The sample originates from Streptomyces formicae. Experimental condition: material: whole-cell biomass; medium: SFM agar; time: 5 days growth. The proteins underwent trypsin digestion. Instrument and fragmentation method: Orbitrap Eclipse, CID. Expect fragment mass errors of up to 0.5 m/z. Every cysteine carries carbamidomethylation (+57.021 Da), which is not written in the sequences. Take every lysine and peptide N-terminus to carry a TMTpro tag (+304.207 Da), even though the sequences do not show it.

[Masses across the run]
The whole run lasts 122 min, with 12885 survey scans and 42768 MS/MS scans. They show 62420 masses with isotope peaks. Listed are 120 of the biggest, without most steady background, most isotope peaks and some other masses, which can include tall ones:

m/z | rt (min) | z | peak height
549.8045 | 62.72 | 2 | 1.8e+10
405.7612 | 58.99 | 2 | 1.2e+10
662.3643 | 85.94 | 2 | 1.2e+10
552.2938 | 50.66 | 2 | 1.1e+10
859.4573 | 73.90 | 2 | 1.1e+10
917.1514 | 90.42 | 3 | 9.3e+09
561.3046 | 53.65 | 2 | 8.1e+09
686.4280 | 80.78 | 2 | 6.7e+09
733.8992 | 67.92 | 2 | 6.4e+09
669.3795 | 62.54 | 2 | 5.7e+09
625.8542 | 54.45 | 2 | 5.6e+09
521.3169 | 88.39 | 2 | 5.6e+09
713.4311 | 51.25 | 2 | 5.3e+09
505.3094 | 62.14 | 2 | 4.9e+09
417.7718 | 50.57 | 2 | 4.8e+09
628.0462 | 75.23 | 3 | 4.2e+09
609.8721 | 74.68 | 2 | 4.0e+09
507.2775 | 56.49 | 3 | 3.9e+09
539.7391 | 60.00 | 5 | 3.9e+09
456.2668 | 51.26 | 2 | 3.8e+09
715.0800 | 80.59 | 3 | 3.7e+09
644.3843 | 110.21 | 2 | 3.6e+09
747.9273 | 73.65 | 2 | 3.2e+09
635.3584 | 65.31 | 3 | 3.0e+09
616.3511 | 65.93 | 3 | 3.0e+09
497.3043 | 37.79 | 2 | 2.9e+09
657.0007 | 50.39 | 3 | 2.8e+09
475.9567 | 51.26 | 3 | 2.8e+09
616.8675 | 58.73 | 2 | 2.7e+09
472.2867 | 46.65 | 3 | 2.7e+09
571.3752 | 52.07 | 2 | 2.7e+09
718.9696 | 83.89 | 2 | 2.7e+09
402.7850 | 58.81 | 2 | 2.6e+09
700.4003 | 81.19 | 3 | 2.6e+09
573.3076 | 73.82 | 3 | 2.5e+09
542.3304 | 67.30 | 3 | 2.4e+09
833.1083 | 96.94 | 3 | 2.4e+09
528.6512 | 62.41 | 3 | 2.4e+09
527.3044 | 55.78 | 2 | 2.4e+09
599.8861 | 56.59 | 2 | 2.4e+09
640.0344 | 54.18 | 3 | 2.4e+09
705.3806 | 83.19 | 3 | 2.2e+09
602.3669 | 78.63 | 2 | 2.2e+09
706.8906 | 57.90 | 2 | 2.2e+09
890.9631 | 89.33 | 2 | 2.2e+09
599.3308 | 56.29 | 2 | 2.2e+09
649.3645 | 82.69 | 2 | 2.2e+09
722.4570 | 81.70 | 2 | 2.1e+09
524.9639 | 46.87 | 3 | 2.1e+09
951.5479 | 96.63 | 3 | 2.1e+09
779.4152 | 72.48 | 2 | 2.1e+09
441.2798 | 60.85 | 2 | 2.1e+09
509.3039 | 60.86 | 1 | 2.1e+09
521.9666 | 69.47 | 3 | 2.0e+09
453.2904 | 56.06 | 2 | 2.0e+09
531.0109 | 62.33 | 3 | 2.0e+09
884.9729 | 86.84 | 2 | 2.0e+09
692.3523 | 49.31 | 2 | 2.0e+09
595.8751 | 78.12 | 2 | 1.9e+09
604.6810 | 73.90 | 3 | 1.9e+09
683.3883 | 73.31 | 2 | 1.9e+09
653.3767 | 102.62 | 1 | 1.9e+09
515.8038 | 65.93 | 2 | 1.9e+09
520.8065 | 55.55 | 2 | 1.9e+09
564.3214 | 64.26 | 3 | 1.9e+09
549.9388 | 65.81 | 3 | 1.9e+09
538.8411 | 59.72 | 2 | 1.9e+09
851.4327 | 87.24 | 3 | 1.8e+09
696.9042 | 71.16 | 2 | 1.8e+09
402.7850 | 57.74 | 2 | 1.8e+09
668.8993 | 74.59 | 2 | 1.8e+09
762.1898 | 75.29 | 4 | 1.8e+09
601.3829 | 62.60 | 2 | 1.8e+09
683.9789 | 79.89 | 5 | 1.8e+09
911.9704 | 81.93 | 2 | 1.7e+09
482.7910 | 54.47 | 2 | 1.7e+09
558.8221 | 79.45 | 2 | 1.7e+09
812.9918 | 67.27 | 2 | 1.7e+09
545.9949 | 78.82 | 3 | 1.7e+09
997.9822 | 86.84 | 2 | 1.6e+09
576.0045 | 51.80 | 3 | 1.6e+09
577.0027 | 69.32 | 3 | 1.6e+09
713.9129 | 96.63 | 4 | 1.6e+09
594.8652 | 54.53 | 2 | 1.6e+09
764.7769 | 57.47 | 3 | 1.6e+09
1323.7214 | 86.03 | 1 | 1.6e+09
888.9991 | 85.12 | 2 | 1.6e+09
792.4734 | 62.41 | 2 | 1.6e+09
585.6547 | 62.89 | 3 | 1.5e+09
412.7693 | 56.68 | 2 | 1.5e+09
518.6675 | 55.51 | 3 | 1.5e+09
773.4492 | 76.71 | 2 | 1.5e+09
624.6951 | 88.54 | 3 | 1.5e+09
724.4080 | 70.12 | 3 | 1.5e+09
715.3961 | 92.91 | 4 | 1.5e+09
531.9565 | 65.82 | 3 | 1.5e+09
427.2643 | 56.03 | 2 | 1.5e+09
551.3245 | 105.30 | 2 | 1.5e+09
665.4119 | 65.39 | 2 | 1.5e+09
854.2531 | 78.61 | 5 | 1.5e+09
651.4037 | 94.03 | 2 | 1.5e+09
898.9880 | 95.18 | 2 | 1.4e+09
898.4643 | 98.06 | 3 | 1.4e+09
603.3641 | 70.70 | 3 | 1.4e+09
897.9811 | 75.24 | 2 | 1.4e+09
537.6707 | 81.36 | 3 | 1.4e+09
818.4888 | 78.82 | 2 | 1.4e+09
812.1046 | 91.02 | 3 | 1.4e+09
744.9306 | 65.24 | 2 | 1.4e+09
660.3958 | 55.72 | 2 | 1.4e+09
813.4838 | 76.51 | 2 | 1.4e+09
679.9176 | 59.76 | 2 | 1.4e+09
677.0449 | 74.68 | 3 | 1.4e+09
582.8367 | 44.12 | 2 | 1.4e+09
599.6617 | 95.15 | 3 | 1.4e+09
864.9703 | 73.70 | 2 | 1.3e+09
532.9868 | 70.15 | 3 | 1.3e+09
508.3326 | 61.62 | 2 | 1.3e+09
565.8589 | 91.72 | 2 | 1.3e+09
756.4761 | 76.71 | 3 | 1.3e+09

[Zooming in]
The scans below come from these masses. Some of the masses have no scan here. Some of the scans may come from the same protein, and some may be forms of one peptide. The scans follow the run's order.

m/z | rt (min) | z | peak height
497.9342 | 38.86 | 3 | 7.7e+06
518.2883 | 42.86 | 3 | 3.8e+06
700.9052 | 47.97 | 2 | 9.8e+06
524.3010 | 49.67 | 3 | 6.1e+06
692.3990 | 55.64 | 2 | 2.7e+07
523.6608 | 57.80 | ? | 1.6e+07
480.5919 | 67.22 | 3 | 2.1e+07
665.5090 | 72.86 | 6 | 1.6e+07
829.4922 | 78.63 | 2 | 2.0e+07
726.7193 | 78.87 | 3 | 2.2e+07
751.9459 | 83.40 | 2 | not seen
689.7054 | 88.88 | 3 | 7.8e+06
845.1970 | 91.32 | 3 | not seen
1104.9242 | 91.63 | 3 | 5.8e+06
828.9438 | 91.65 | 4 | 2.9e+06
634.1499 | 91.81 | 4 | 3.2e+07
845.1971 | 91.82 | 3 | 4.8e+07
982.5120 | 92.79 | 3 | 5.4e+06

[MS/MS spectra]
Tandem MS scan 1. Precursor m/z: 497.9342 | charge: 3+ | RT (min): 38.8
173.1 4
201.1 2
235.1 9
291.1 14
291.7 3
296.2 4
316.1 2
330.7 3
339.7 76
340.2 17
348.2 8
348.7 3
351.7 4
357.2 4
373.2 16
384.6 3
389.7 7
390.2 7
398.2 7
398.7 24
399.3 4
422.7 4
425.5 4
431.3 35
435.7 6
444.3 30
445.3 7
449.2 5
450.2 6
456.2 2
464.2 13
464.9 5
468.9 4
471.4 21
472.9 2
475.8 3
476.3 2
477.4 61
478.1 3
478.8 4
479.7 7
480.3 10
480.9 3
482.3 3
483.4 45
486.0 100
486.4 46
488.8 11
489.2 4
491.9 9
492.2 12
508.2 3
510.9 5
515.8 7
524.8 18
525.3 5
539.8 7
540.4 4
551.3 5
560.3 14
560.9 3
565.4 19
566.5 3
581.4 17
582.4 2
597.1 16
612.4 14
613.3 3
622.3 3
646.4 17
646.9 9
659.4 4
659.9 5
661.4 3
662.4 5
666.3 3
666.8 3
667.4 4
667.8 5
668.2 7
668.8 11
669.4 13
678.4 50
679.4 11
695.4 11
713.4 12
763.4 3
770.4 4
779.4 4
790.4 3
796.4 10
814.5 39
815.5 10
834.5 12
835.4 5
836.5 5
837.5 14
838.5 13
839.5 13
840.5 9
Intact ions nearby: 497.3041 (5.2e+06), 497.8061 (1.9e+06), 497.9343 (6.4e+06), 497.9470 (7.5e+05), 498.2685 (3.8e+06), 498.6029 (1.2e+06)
Potential peptides:
1) SGYTTPHAPTR, 0.99
Source protein: ATP-grasp domain-containing protein (KY5_4723, A0A291QDG3)
Fragment assignments:
mz,ion
373.2,y3
444.3,y4
581.4,y5
291.1,y5++
678.4,y6
339.7,y6++
779.4,y7
449.2,b2
612.4,b3
713.4,b4
814.5,b5
524.8,b7++
560.3,b8++
431.3,b2-H2O
695.4,b4-H2O
492.2,parent-H2O+++
445.3,y4 M+1
582.4,y5 M+1
613.3,b3 M+1
679.4,y6 M+1
815.5,b5 M+1

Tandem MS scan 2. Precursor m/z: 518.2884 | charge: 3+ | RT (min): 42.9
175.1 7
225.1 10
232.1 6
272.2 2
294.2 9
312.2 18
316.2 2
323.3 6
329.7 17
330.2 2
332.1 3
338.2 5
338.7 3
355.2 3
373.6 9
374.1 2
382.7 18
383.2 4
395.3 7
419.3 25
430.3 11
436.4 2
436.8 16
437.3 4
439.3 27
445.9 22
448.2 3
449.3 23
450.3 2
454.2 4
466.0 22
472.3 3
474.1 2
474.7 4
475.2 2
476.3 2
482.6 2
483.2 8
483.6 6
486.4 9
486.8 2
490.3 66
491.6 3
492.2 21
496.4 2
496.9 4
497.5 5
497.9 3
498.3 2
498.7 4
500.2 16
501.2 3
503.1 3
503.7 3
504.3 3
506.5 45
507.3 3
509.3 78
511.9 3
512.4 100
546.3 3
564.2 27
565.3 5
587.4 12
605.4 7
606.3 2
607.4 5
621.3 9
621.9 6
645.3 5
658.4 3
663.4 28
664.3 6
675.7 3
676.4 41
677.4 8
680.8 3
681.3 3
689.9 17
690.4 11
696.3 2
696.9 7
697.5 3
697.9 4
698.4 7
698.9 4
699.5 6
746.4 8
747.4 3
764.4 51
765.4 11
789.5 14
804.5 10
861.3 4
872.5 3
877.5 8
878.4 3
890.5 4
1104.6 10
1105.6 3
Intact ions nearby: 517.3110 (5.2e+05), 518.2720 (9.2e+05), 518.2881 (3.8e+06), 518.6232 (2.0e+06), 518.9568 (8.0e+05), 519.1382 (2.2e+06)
Potential peptides:
1) GGVSAITVDHHR, 0.99
Source protein: Putative secreted protein (KY5_2375, A0A291Q7C2)
Fragment assignments:
mz,ion
175.1,y1
312.2,y2
449.3,y3
225.1,y3++
564.2,y4
663.4,y5
764.4,y6
382.7,y6++
877.5,y7
439.3,y7++
419.3,b2
605.4,b4
676.4,b5
789.5,b6
395.3,b6++
890.5,b7
445.9,b7++
1104.6,b9
621.3,b10++
689.9,b11++
294.2,y2-H2O
546.3,y4-H2O
645.3,y5-H2O
746.4,y6-H2O
430.3,y7-H2O++
466.0,y8-H2O++
509.3,y9-H2O++
658.4,b5-H2O
872.5,b7-H2O
436.8,b7-H2O++
486.4,b8-H2O++
490.3,a3
587.4,b4-H2O or y11-H2O++
512.4,parent-H2O+++
450.3,y3 M+1
565.3,y4 M+1
606.3,b4 M+1
664.3,y5 M+1
677.4,b5 M+1
765.4,y6 M+1
878.4,y7 M+1
1105.6,b9 M+1

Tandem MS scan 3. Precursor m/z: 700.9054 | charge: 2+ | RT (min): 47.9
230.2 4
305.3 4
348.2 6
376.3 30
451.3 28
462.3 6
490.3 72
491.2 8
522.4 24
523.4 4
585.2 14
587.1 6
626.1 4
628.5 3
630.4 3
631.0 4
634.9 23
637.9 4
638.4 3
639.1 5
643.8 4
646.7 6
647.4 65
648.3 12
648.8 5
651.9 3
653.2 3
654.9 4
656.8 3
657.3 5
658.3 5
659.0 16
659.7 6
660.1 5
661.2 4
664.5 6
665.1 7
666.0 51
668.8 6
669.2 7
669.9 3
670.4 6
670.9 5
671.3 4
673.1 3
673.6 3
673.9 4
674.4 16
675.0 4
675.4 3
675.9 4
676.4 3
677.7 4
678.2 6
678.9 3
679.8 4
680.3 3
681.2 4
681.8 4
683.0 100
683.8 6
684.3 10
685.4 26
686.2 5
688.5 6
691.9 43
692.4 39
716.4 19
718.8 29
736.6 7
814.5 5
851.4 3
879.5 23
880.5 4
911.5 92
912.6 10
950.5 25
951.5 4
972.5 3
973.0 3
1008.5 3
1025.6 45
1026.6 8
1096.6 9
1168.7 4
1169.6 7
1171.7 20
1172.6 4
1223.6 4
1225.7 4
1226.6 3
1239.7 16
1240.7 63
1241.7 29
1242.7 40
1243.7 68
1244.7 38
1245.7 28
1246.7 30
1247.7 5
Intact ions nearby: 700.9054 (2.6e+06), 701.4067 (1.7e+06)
Potential peptides:
1) ANPEYAK, 0.99
Source protein: Citramalate synthase (J4032_07955, A0ABY3WFY2)
Fragment assignments:
mz,ion
451.3,y1
522.4,y2
685.4,y3
814.5,y4
911.5,y5
1025.6,y6
376.3,b1
490.3,b2
716.4,b4
879.5,b5
950.5,b6
1008.5,y6-NH3
348.2,a1
462.3,a2
691.9,parent-H2O++
491.2,b2 M+1
523.4,y2 M+1
880.5,b5 M+1
912.6,y5 M+1
951.5,b6 M+1
1026.6,y6 M+1

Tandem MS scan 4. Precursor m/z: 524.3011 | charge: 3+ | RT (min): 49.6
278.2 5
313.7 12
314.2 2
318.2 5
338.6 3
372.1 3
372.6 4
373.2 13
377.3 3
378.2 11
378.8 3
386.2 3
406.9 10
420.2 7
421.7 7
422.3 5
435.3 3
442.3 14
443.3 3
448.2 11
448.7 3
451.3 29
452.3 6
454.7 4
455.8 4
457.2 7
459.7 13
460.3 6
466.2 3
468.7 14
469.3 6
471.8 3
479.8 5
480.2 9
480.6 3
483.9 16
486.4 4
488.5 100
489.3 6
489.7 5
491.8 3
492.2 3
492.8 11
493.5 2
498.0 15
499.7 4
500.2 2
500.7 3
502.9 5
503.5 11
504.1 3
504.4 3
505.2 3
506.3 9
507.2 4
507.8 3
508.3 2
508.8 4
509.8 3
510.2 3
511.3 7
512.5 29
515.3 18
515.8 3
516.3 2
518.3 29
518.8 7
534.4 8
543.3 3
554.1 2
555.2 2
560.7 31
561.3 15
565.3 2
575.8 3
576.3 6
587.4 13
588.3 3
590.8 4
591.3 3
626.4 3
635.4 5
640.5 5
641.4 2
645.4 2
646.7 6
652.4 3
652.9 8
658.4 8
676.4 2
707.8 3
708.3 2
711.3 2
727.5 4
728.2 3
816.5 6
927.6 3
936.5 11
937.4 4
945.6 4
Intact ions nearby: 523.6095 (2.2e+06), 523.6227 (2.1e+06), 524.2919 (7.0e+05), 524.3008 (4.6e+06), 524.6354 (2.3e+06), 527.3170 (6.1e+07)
Potential peptides:
1) HLAEGTATLPTR, 0.99
Source protein: Cyclase/dehydrase (KY5_0455c, A0A291Q1S4)
Fragment assignments:
mz,ion
373.2,y3
486.4,y4
587.4,y5
658.4,y6
816.5,y8
945.6,y9
442.3,b1
626.4,b3
313.7,b3++
378.2,b4++
406.9,b5++
492.8,b7++
448.2,b6-H2O++
483.9,b7-H2O++
518.3,parent-H2O+++
443.3,b1 M+1
588.3,y5 M+1

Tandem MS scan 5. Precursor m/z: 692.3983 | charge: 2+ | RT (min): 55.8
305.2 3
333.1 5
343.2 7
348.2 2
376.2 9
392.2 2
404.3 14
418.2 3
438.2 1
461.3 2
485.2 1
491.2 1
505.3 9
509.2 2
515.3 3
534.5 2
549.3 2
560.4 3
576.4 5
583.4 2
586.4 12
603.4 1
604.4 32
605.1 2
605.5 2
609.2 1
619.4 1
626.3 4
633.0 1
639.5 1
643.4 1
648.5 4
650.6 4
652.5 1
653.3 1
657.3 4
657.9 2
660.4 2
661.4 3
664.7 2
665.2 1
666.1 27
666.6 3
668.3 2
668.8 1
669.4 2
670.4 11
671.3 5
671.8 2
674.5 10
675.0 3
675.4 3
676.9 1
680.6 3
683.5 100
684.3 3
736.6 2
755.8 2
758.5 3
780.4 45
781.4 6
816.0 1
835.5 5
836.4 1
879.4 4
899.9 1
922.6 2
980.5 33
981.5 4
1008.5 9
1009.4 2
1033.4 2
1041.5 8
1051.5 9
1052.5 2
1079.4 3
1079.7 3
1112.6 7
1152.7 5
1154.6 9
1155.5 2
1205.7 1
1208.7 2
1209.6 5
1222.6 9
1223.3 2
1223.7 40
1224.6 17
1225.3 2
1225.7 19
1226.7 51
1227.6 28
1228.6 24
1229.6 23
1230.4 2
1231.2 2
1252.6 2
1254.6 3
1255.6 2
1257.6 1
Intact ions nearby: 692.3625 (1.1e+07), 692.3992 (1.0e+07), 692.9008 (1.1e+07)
Potential peptides:
1) VTVPGPGEAPR, 0.99
Source protein: Putative integral membrane protein (KY5_3728c, A0A291QB64)
Fragment assignments:
mz,ion
343.2,y3
626.3,y6
780.4,y8
879.4,y9
980.5,y10
404.3,b1
505.3,b2
604.4,b3
758.5,b5
1041.5,b8
1112.6,b9
1209.6,b10
586.4,b3-H2O
376.2,a1
576.4,a3
781.4,y8 M+1
981.5,y10 M+1

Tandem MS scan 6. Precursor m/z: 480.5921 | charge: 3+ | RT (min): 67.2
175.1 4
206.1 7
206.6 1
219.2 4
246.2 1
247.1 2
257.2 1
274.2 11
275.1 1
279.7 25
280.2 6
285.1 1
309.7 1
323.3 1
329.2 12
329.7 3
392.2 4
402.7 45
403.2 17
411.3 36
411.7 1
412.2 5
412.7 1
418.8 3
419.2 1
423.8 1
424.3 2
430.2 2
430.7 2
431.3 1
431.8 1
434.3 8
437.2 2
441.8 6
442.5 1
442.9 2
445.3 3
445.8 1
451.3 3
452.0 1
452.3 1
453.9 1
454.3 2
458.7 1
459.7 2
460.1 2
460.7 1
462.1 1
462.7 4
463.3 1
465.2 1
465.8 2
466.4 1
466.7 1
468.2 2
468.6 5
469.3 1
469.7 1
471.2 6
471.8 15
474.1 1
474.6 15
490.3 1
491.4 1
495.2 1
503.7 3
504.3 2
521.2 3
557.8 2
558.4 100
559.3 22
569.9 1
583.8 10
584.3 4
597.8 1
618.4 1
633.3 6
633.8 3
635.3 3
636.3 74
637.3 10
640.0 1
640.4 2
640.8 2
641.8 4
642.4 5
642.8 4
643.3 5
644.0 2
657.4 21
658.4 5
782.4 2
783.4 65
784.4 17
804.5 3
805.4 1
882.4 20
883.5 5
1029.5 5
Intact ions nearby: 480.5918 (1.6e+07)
Potential peptides:
1) ESDFVFHVR, 0.99
Source protein: Phenazine biosynthesis protein PhzF like (KY5_2291, A0A291Q6G4)
Fragment assignments:
mz,ion
175.1,y1
274.2,y2
411.3,y3
206.1,y3++
558.4,y4
279.7,y4++
657.4,y5
329.2,y5++
804.5,y6
402.7,y6++
503.7,y8++
434.3,b1
521.2,b2
636.3,b3
783.4,b4
392.2,b4++
882.4,b5
441.8,b5++
1029.5,b6
583.8,b7++
633.3,b8++
474.6,parent-H2O+++
559.3,y4 M+1
637.3,b3 M+1
658.4,y5 M+1
784.4,b4 M+1
805.4,y6 M+1
883.5,b5 M+1

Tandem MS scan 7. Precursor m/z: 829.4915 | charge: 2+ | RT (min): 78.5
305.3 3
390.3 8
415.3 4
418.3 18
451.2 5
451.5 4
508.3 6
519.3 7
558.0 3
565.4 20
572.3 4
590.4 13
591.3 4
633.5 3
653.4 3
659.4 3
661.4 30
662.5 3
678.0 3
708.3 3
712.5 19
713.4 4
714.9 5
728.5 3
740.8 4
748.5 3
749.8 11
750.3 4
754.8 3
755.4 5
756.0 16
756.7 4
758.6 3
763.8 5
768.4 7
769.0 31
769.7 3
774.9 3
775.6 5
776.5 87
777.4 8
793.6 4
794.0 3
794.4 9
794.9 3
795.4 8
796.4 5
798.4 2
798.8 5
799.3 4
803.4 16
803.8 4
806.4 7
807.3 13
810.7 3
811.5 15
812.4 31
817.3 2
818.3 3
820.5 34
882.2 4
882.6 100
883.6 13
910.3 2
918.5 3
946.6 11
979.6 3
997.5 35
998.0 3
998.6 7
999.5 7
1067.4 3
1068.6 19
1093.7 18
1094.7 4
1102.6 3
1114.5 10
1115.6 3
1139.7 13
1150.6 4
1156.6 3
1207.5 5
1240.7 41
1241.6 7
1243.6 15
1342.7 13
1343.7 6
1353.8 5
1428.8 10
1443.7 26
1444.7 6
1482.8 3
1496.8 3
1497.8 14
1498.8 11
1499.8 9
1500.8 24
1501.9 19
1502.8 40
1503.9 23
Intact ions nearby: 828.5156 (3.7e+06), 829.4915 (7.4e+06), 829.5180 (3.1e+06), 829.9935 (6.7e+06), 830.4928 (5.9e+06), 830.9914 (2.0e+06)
Potential peptides: no peptide assigned

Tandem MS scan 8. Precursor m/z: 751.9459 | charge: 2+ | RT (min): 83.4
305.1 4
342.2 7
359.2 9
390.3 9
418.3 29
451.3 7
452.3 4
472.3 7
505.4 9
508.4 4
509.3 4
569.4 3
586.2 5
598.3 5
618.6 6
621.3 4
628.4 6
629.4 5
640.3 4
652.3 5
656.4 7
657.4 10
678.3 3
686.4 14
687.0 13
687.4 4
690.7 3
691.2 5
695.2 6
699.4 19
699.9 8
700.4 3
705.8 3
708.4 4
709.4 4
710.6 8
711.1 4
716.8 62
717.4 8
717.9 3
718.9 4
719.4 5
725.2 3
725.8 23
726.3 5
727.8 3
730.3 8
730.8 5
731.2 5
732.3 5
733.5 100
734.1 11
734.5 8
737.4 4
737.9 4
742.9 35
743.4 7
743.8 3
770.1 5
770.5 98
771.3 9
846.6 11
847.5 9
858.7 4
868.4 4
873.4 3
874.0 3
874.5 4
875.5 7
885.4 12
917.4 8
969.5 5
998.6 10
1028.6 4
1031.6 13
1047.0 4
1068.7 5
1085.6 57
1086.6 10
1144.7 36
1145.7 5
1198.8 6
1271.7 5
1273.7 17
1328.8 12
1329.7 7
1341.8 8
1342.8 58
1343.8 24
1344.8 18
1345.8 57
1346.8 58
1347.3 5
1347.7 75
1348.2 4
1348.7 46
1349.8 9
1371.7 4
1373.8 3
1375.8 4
Potential peptides:
1) LSLDLANLPSR, 0.99
Source protein: Monooxygenase, FAD-binding (KY5_2785c, A0A291Q8K5)
Fragment assignments:
mz,ion
359.2,y3
472.3,y4
657.4,y6
770.5,y7
885.4,y8
998.6,y9
1085.6,y10
418.3,b1
505.4,b2
618.6,b3
733.5,b4
846.6,b5
917.4,b6
1031.6,b7
1144.7,b8
1328.8,b10
342.2,y3-NH3
569.4,y5-NH3
640.3,y6-NH3
868.4,y8-NH3
390.3,a1
742.9,parent-H2O++
1086.6,y10 M+1
1145.7,b8 M+1
1329.7,b10 M+1

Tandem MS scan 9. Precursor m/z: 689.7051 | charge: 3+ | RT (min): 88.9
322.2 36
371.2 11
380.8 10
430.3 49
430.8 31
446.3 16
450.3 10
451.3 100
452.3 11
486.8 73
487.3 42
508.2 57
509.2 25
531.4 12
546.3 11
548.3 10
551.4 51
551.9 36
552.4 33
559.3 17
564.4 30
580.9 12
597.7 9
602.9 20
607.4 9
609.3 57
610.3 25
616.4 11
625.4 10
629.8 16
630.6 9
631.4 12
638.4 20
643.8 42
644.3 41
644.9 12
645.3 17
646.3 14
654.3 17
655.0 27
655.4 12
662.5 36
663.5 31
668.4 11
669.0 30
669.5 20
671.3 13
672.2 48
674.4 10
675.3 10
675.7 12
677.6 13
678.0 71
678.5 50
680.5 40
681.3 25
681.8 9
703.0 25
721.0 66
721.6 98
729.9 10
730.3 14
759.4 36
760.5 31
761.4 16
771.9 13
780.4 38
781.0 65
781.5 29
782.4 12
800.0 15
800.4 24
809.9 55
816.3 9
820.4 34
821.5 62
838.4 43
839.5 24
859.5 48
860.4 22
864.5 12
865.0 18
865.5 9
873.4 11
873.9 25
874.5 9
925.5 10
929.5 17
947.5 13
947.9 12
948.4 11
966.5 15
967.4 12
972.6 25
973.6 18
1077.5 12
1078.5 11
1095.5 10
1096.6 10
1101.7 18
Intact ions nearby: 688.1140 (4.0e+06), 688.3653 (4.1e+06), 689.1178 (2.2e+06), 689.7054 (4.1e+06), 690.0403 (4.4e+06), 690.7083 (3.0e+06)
Potential peptides:
1) AALAEVIEQGTATGEFR, 0.99
Source protein: Transcriptional regulator, TetR family (KY5_7157c, A0A291QL53)
Fragment assignments:
mz,ion
322.2,y2
451.3,y3
508.2,y4
609.3,y5
838.4,y8
966.5,y9
1095.5,y10
548.3,y10++
654.3,y12++
631.4,b4
859.5,b6
972.6,b7
1101.7,b8
551.4,b8++
643.8,b10++
729.9,b12++
780.4,b13++
873.4,b15++
721.0,b12-H2O++
452.3,y3 M+1
509.2,y4 M+1
610.3,y5 M+1
839.5,y8 M+1
860.4,b6 M+1
973.6,b7 M+1

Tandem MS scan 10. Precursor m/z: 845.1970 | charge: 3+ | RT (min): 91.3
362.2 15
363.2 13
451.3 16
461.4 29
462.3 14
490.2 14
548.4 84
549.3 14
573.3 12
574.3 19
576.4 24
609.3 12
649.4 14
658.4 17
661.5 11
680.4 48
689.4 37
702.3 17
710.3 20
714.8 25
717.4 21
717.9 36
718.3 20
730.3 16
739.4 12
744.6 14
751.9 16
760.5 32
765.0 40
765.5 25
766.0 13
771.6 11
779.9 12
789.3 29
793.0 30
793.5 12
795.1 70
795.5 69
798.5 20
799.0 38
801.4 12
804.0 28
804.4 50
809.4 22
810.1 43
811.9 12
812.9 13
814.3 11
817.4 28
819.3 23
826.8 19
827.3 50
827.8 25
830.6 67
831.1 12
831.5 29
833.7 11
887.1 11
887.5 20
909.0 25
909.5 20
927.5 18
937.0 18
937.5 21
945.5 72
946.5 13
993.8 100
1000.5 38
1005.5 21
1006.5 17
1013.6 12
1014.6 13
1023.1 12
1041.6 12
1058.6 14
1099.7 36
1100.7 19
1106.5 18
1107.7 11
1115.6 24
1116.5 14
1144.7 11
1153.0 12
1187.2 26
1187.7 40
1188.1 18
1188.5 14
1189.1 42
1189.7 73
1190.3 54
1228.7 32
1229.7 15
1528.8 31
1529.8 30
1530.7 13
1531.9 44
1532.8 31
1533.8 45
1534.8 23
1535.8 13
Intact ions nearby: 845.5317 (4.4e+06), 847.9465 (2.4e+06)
Potential peptides:
1) LAIDIDGKPELVIPK, 0.99
Source protein: Large ribosomal subunit protein bL25 (rplY, A0A291QA71)
Fragment assignments:
mz,ion
451.3,y1
548.4,y2
661.5,y3
760.5,y4
1099.7,y7
795.1,y9++
909.0,y11++
1023.1,y13++
1058.6,y14++
717.4,b4
830.6,b5
945.5,b6
717.9,b8++
831.1,b10++
887.5,b11++
937.0,b12++
993.8,b13++
927.5,b6-H2O
461.4,a2
574.3,a3
1531.9,b9 or y8
549.3,y2 M+1
946.5,b6 M+1
1100.7,y7 M+1

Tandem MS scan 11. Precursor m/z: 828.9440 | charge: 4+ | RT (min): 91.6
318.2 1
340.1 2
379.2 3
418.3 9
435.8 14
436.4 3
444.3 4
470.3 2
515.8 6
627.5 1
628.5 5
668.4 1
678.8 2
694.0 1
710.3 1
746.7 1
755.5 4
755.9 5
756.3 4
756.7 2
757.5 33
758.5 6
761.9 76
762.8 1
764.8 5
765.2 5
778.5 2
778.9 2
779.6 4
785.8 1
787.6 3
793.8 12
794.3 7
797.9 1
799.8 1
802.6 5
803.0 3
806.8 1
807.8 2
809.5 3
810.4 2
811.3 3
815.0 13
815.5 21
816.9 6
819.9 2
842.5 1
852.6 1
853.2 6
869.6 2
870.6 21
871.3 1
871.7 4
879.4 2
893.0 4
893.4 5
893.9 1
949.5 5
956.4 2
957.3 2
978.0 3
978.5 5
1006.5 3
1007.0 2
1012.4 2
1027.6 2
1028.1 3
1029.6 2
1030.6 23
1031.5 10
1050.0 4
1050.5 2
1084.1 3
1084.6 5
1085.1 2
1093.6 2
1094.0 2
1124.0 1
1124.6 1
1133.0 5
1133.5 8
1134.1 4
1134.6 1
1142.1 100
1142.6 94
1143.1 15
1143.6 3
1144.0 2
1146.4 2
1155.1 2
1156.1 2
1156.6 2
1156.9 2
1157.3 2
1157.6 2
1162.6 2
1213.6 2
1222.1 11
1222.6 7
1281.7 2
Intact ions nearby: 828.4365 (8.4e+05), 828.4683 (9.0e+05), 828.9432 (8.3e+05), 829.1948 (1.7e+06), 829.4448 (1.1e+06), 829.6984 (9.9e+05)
Potential peptides:
1) IPLELCPSSNLQTGAATSYAEHPIGLLR, 0.98
Source protein: Adenosine deaminase (add, A0A291QEQ8)
Fragment assignments:
mz,ion
778.5,y15++
893.0,y17++
949.5,y18++
1006.5,y19++
1050.0,y20++
1093.6,y21++
1142.1,y22++
761.9,y22+++
1222.1,y23++
815.5,y23+++
418.3,b1
628.5,b3
757.5,b4
870.6,b5
435.8,b5++
1030.6,b6
758.5,b4 M+1
1031.5,b6 M+1

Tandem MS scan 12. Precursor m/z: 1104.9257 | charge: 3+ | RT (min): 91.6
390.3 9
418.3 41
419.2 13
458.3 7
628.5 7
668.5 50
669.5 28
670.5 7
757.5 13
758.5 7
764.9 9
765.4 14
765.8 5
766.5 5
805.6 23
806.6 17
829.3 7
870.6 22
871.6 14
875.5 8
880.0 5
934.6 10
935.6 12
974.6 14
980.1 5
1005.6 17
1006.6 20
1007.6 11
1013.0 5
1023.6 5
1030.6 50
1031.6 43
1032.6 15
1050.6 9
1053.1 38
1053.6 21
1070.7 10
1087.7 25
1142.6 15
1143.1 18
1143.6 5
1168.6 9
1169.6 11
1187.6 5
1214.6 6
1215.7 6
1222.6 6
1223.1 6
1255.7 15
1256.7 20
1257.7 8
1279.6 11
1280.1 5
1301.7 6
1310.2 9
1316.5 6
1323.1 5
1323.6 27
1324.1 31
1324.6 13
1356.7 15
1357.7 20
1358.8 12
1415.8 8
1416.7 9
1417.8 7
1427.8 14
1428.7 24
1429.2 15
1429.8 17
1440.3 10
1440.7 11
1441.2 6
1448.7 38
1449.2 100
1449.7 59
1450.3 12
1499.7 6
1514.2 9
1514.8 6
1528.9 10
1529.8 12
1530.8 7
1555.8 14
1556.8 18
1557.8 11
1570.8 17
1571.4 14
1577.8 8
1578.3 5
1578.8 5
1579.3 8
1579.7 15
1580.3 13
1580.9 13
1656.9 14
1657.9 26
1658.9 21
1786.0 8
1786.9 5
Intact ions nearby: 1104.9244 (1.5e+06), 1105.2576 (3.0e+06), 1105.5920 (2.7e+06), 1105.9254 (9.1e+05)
Same neutral mass as scan 11, in a different charge state and at about the same time. Shared peaks include scan 11's b1, b3, b4, b5, b6, y19++ and y22++.
Potential peptides:
1) IPLELCPSSNLQTGAATSYAEHPIGLLR, 0.99
Source protein: Adenosine deaminase (add, A0A291QEQ8)
Fragment assignments:
mz,ion
458.3,y4
668.5,y6
805.6,y7
934.6,y8
1005.6,y9
1168.6,y10
1255.7,y11
1356.7,y12
1427.8,y13
1555.8,y15
1006.6,y19++
1142.6,y22++
1448.7,y27++
418.3,b1
628.5,b3
757.5,b4
870.6,b5
1030.6,b6
1214.6,b8
1301.7,b9
1415.8,b10
1528.9,b11
1323.1,b22++
1428.7,b24++
390.3,a1
1656.9,y16 or b12
419.2,b1 M+1
669.5,y6 M+1
758.5,b4 M+1
871.6,b5 M+1
1416.7,b10 M+1
1529.8,b11 M+1

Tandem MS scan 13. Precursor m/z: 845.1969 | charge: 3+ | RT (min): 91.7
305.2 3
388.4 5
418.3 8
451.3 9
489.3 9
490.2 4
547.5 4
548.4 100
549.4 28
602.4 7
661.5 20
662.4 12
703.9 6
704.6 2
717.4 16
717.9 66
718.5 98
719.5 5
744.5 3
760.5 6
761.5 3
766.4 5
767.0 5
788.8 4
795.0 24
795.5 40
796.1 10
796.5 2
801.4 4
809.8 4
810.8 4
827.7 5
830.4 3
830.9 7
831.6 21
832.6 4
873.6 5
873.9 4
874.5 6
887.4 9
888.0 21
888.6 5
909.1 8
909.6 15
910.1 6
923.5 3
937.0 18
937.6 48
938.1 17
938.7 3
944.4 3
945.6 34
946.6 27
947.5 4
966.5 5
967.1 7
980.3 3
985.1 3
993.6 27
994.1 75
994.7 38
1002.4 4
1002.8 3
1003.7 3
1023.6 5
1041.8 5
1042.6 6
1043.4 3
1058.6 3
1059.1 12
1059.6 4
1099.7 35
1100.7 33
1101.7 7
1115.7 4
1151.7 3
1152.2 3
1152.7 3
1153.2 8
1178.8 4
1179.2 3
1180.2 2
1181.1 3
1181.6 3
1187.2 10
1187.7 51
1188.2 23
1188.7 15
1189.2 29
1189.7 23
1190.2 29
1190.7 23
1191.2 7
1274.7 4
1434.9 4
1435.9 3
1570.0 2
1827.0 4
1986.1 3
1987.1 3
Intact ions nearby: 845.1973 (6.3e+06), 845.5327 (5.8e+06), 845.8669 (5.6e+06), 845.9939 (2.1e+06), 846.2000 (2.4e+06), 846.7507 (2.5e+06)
The same precursor as scan 10 and at about the same time. Recurring here: scan 10's b12++, b13++, y1, y2, y3, y4, y7 and y9++.
Potential peptides:
1) LAIDIDGKPELVIPK, 0.99
Source protein: Large ribosomal subunit protein bL25 (rplY, A0A291QA71)
Fragment assignments:
mz,ion
451.3,y1
548.4,y2
661.5,y3
760.5,y4
873.6,y5
1099.7,y7
795.5,y9++
909.6,y11++
966.5,y12++
1059.1,y14++
418.3,b1
489.3,b2
602.4,b3
717.4,b4
945.6,b6
1434.9,b8
717.9,b8++
888.0,b11++
937.0,b12++
1986.1,b13
994.1,b13++
490.2,b2 M+1
549.4,y2 M+1
761.5,y4 M+1
1435.9,b8 M+1
1987.1,b13 M+1

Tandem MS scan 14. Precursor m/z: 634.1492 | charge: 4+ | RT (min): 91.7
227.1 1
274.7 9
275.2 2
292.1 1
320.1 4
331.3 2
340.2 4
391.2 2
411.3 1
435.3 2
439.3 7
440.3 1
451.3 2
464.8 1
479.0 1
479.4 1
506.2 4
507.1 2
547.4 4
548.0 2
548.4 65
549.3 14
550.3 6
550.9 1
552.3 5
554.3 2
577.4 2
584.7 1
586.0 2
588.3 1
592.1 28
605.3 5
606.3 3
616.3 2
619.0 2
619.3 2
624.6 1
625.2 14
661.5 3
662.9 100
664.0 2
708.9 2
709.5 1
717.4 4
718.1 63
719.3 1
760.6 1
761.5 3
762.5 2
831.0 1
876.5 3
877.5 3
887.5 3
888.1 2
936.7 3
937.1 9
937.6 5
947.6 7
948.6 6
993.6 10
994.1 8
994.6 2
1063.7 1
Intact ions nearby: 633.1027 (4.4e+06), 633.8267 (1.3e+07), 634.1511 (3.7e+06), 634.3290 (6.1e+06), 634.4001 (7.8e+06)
The same neutral mass as scan 13, at another charge and at about the same time. Shared peaks include scan 13's b4, b8++, b11++, b12++, b13++, y1, y2 and y3.
Potential peptides:
1) LAIDIDGKPELVIPK, 0.99
Source protein: Large ribosomal subunit protein bL25 (rplY, A0A291QA71)
Fragment assignments:
mz,ion
451.3,y1
548.4,y2
274.7,y2++
661.5,y3
331.3,y3++
717.4,b4
718.1,b8++
887.5,b11++
937.1,b12++
993.6,b13++
708.9,b8-H2O++
549.3,y2 M+1

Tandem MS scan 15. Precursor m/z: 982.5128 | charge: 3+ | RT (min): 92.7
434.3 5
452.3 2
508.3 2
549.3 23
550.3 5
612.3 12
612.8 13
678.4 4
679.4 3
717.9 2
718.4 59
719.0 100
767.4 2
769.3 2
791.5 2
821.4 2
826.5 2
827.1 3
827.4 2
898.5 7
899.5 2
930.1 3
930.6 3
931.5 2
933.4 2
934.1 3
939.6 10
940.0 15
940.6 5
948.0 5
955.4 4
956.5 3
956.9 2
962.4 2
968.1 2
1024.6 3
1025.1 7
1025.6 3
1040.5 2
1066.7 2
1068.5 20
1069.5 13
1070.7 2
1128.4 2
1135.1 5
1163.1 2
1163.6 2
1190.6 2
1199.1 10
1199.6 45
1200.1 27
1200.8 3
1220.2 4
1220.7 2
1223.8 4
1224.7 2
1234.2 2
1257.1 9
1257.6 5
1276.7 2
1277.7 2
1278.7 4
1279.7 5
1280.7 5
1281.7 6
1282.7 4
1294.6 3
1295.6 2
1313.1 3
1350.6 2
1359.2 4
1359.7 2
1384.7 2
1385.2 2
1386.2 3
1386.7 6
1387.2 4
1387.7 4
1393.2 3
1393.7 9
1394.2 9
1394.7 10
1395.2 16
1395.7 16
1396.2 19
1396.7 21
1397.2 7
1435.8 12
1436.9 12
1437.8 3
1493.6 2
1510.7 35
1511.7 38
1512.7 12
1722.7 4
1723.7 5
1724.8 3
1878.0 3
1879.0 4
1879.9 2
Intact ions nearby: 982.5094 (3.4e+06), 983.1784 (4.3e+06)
Potential peptides:
1) EN[+0.9840]GYEGLPETDPDKLGIWFR, 0.99
Source protein: Adenosine deaminase (add, A0A291QEQ8)
Fragment assignments:
mz,ion
508.3,y3
678.4,y5
791.5,y6
1223.8,y7
612.8,y7++
1435.8,y9
718.4,y9++
826.5,y11++
1878.0,y13
939.6,y13++
1024.6,y15++
1199.6,y18++
1257.1,y19++
434.3,b1
549.3,b2
898.5,b5
955.4,b6
1068.5,b7
1294.6,b9
1395.7,b10
1510.7,b11
1722.7,b13
1386.2,b19++
1493.6,b11-NH3
1040.5,a7
550.3,b2 M+1
899.5,b5 M+1
956.5,b6 M+1
1069.5,b7 M+1
1224.7,y7 M+1
1295.6,b9 M+1
1436.9,y9 M+1
1511.7,b11 M+1
1723.7,b13 M+1

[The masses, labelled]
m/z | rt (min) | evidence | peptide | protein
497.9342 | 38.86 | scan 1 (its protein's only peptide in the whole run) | SGYTTPHAPTR | ATP-grasp domain-containing protein (A0A291QDG3) (rests on one peptide)
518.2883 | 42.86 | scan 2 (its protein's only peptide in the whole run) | GGVSAITVDHHR | Putative secreted protein (A0A291Q7C2) (rests on one peptide)
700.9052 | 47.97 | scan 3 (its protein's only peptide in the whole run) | ANPEYAK | Citramalate synthase (A0ABY3WFY2) (rests on one peptide)
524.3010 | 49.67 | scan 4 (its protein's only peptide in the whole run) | HLAEGTATLPTR | Cyclase/dehydrase (A0A291Q1S4) (rests on one peptide)
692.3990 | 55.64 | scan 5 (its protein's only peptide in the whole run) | VTVPGPGEAPR | Putative integral membrane protein (A0A291QB64) (rests on one peptide)
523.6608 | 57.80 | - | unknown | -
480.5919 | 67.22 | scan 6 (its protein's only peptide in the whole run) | ESDFVFHVR | Phenazine biosynthesis protein PhzF like (A0A291Q6G4) (rests on one peptide)
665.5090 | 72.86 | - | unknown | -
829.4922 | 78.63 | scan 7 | unknown | -
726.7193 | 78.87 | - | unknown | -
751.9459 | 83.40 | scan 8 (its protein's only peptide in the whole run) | LSLDLANLPSR | Monooxygenase, FAD-binding (A0A291Q8K5) (rests on one peptide)
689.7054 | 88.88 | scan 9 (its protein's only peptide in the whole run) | AALAEVIEQGTATGEFR | Transcriptional regulator, TetR family (A0A291QL53) (rests on one peptide)
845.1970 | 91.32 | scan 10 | LAIDIDGKPELVIPK | rplY
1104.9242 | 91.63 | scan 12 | IPLELCPSSNLQTGAATSYAEHPIGLLR | add
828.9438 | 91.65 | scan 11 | IPLELCPSSNLQTGAATSYAEHPIGLLR | add
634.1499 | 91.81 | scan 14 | LAIDIDGKPELVIPK | rplY
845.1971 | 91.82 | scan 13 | LAIDIDGKPELVIPK | rplY
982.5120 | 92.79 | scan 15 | EN[+0.9840]GYEGLPETDPDKLGIWFR | add

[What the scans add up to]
- Scans 11, 12 and 15: 2 peptides of Adenosine deaminase (add, A0A291QEQ8). These scans cover residues 48-67 and 273-300 of its 389 residues.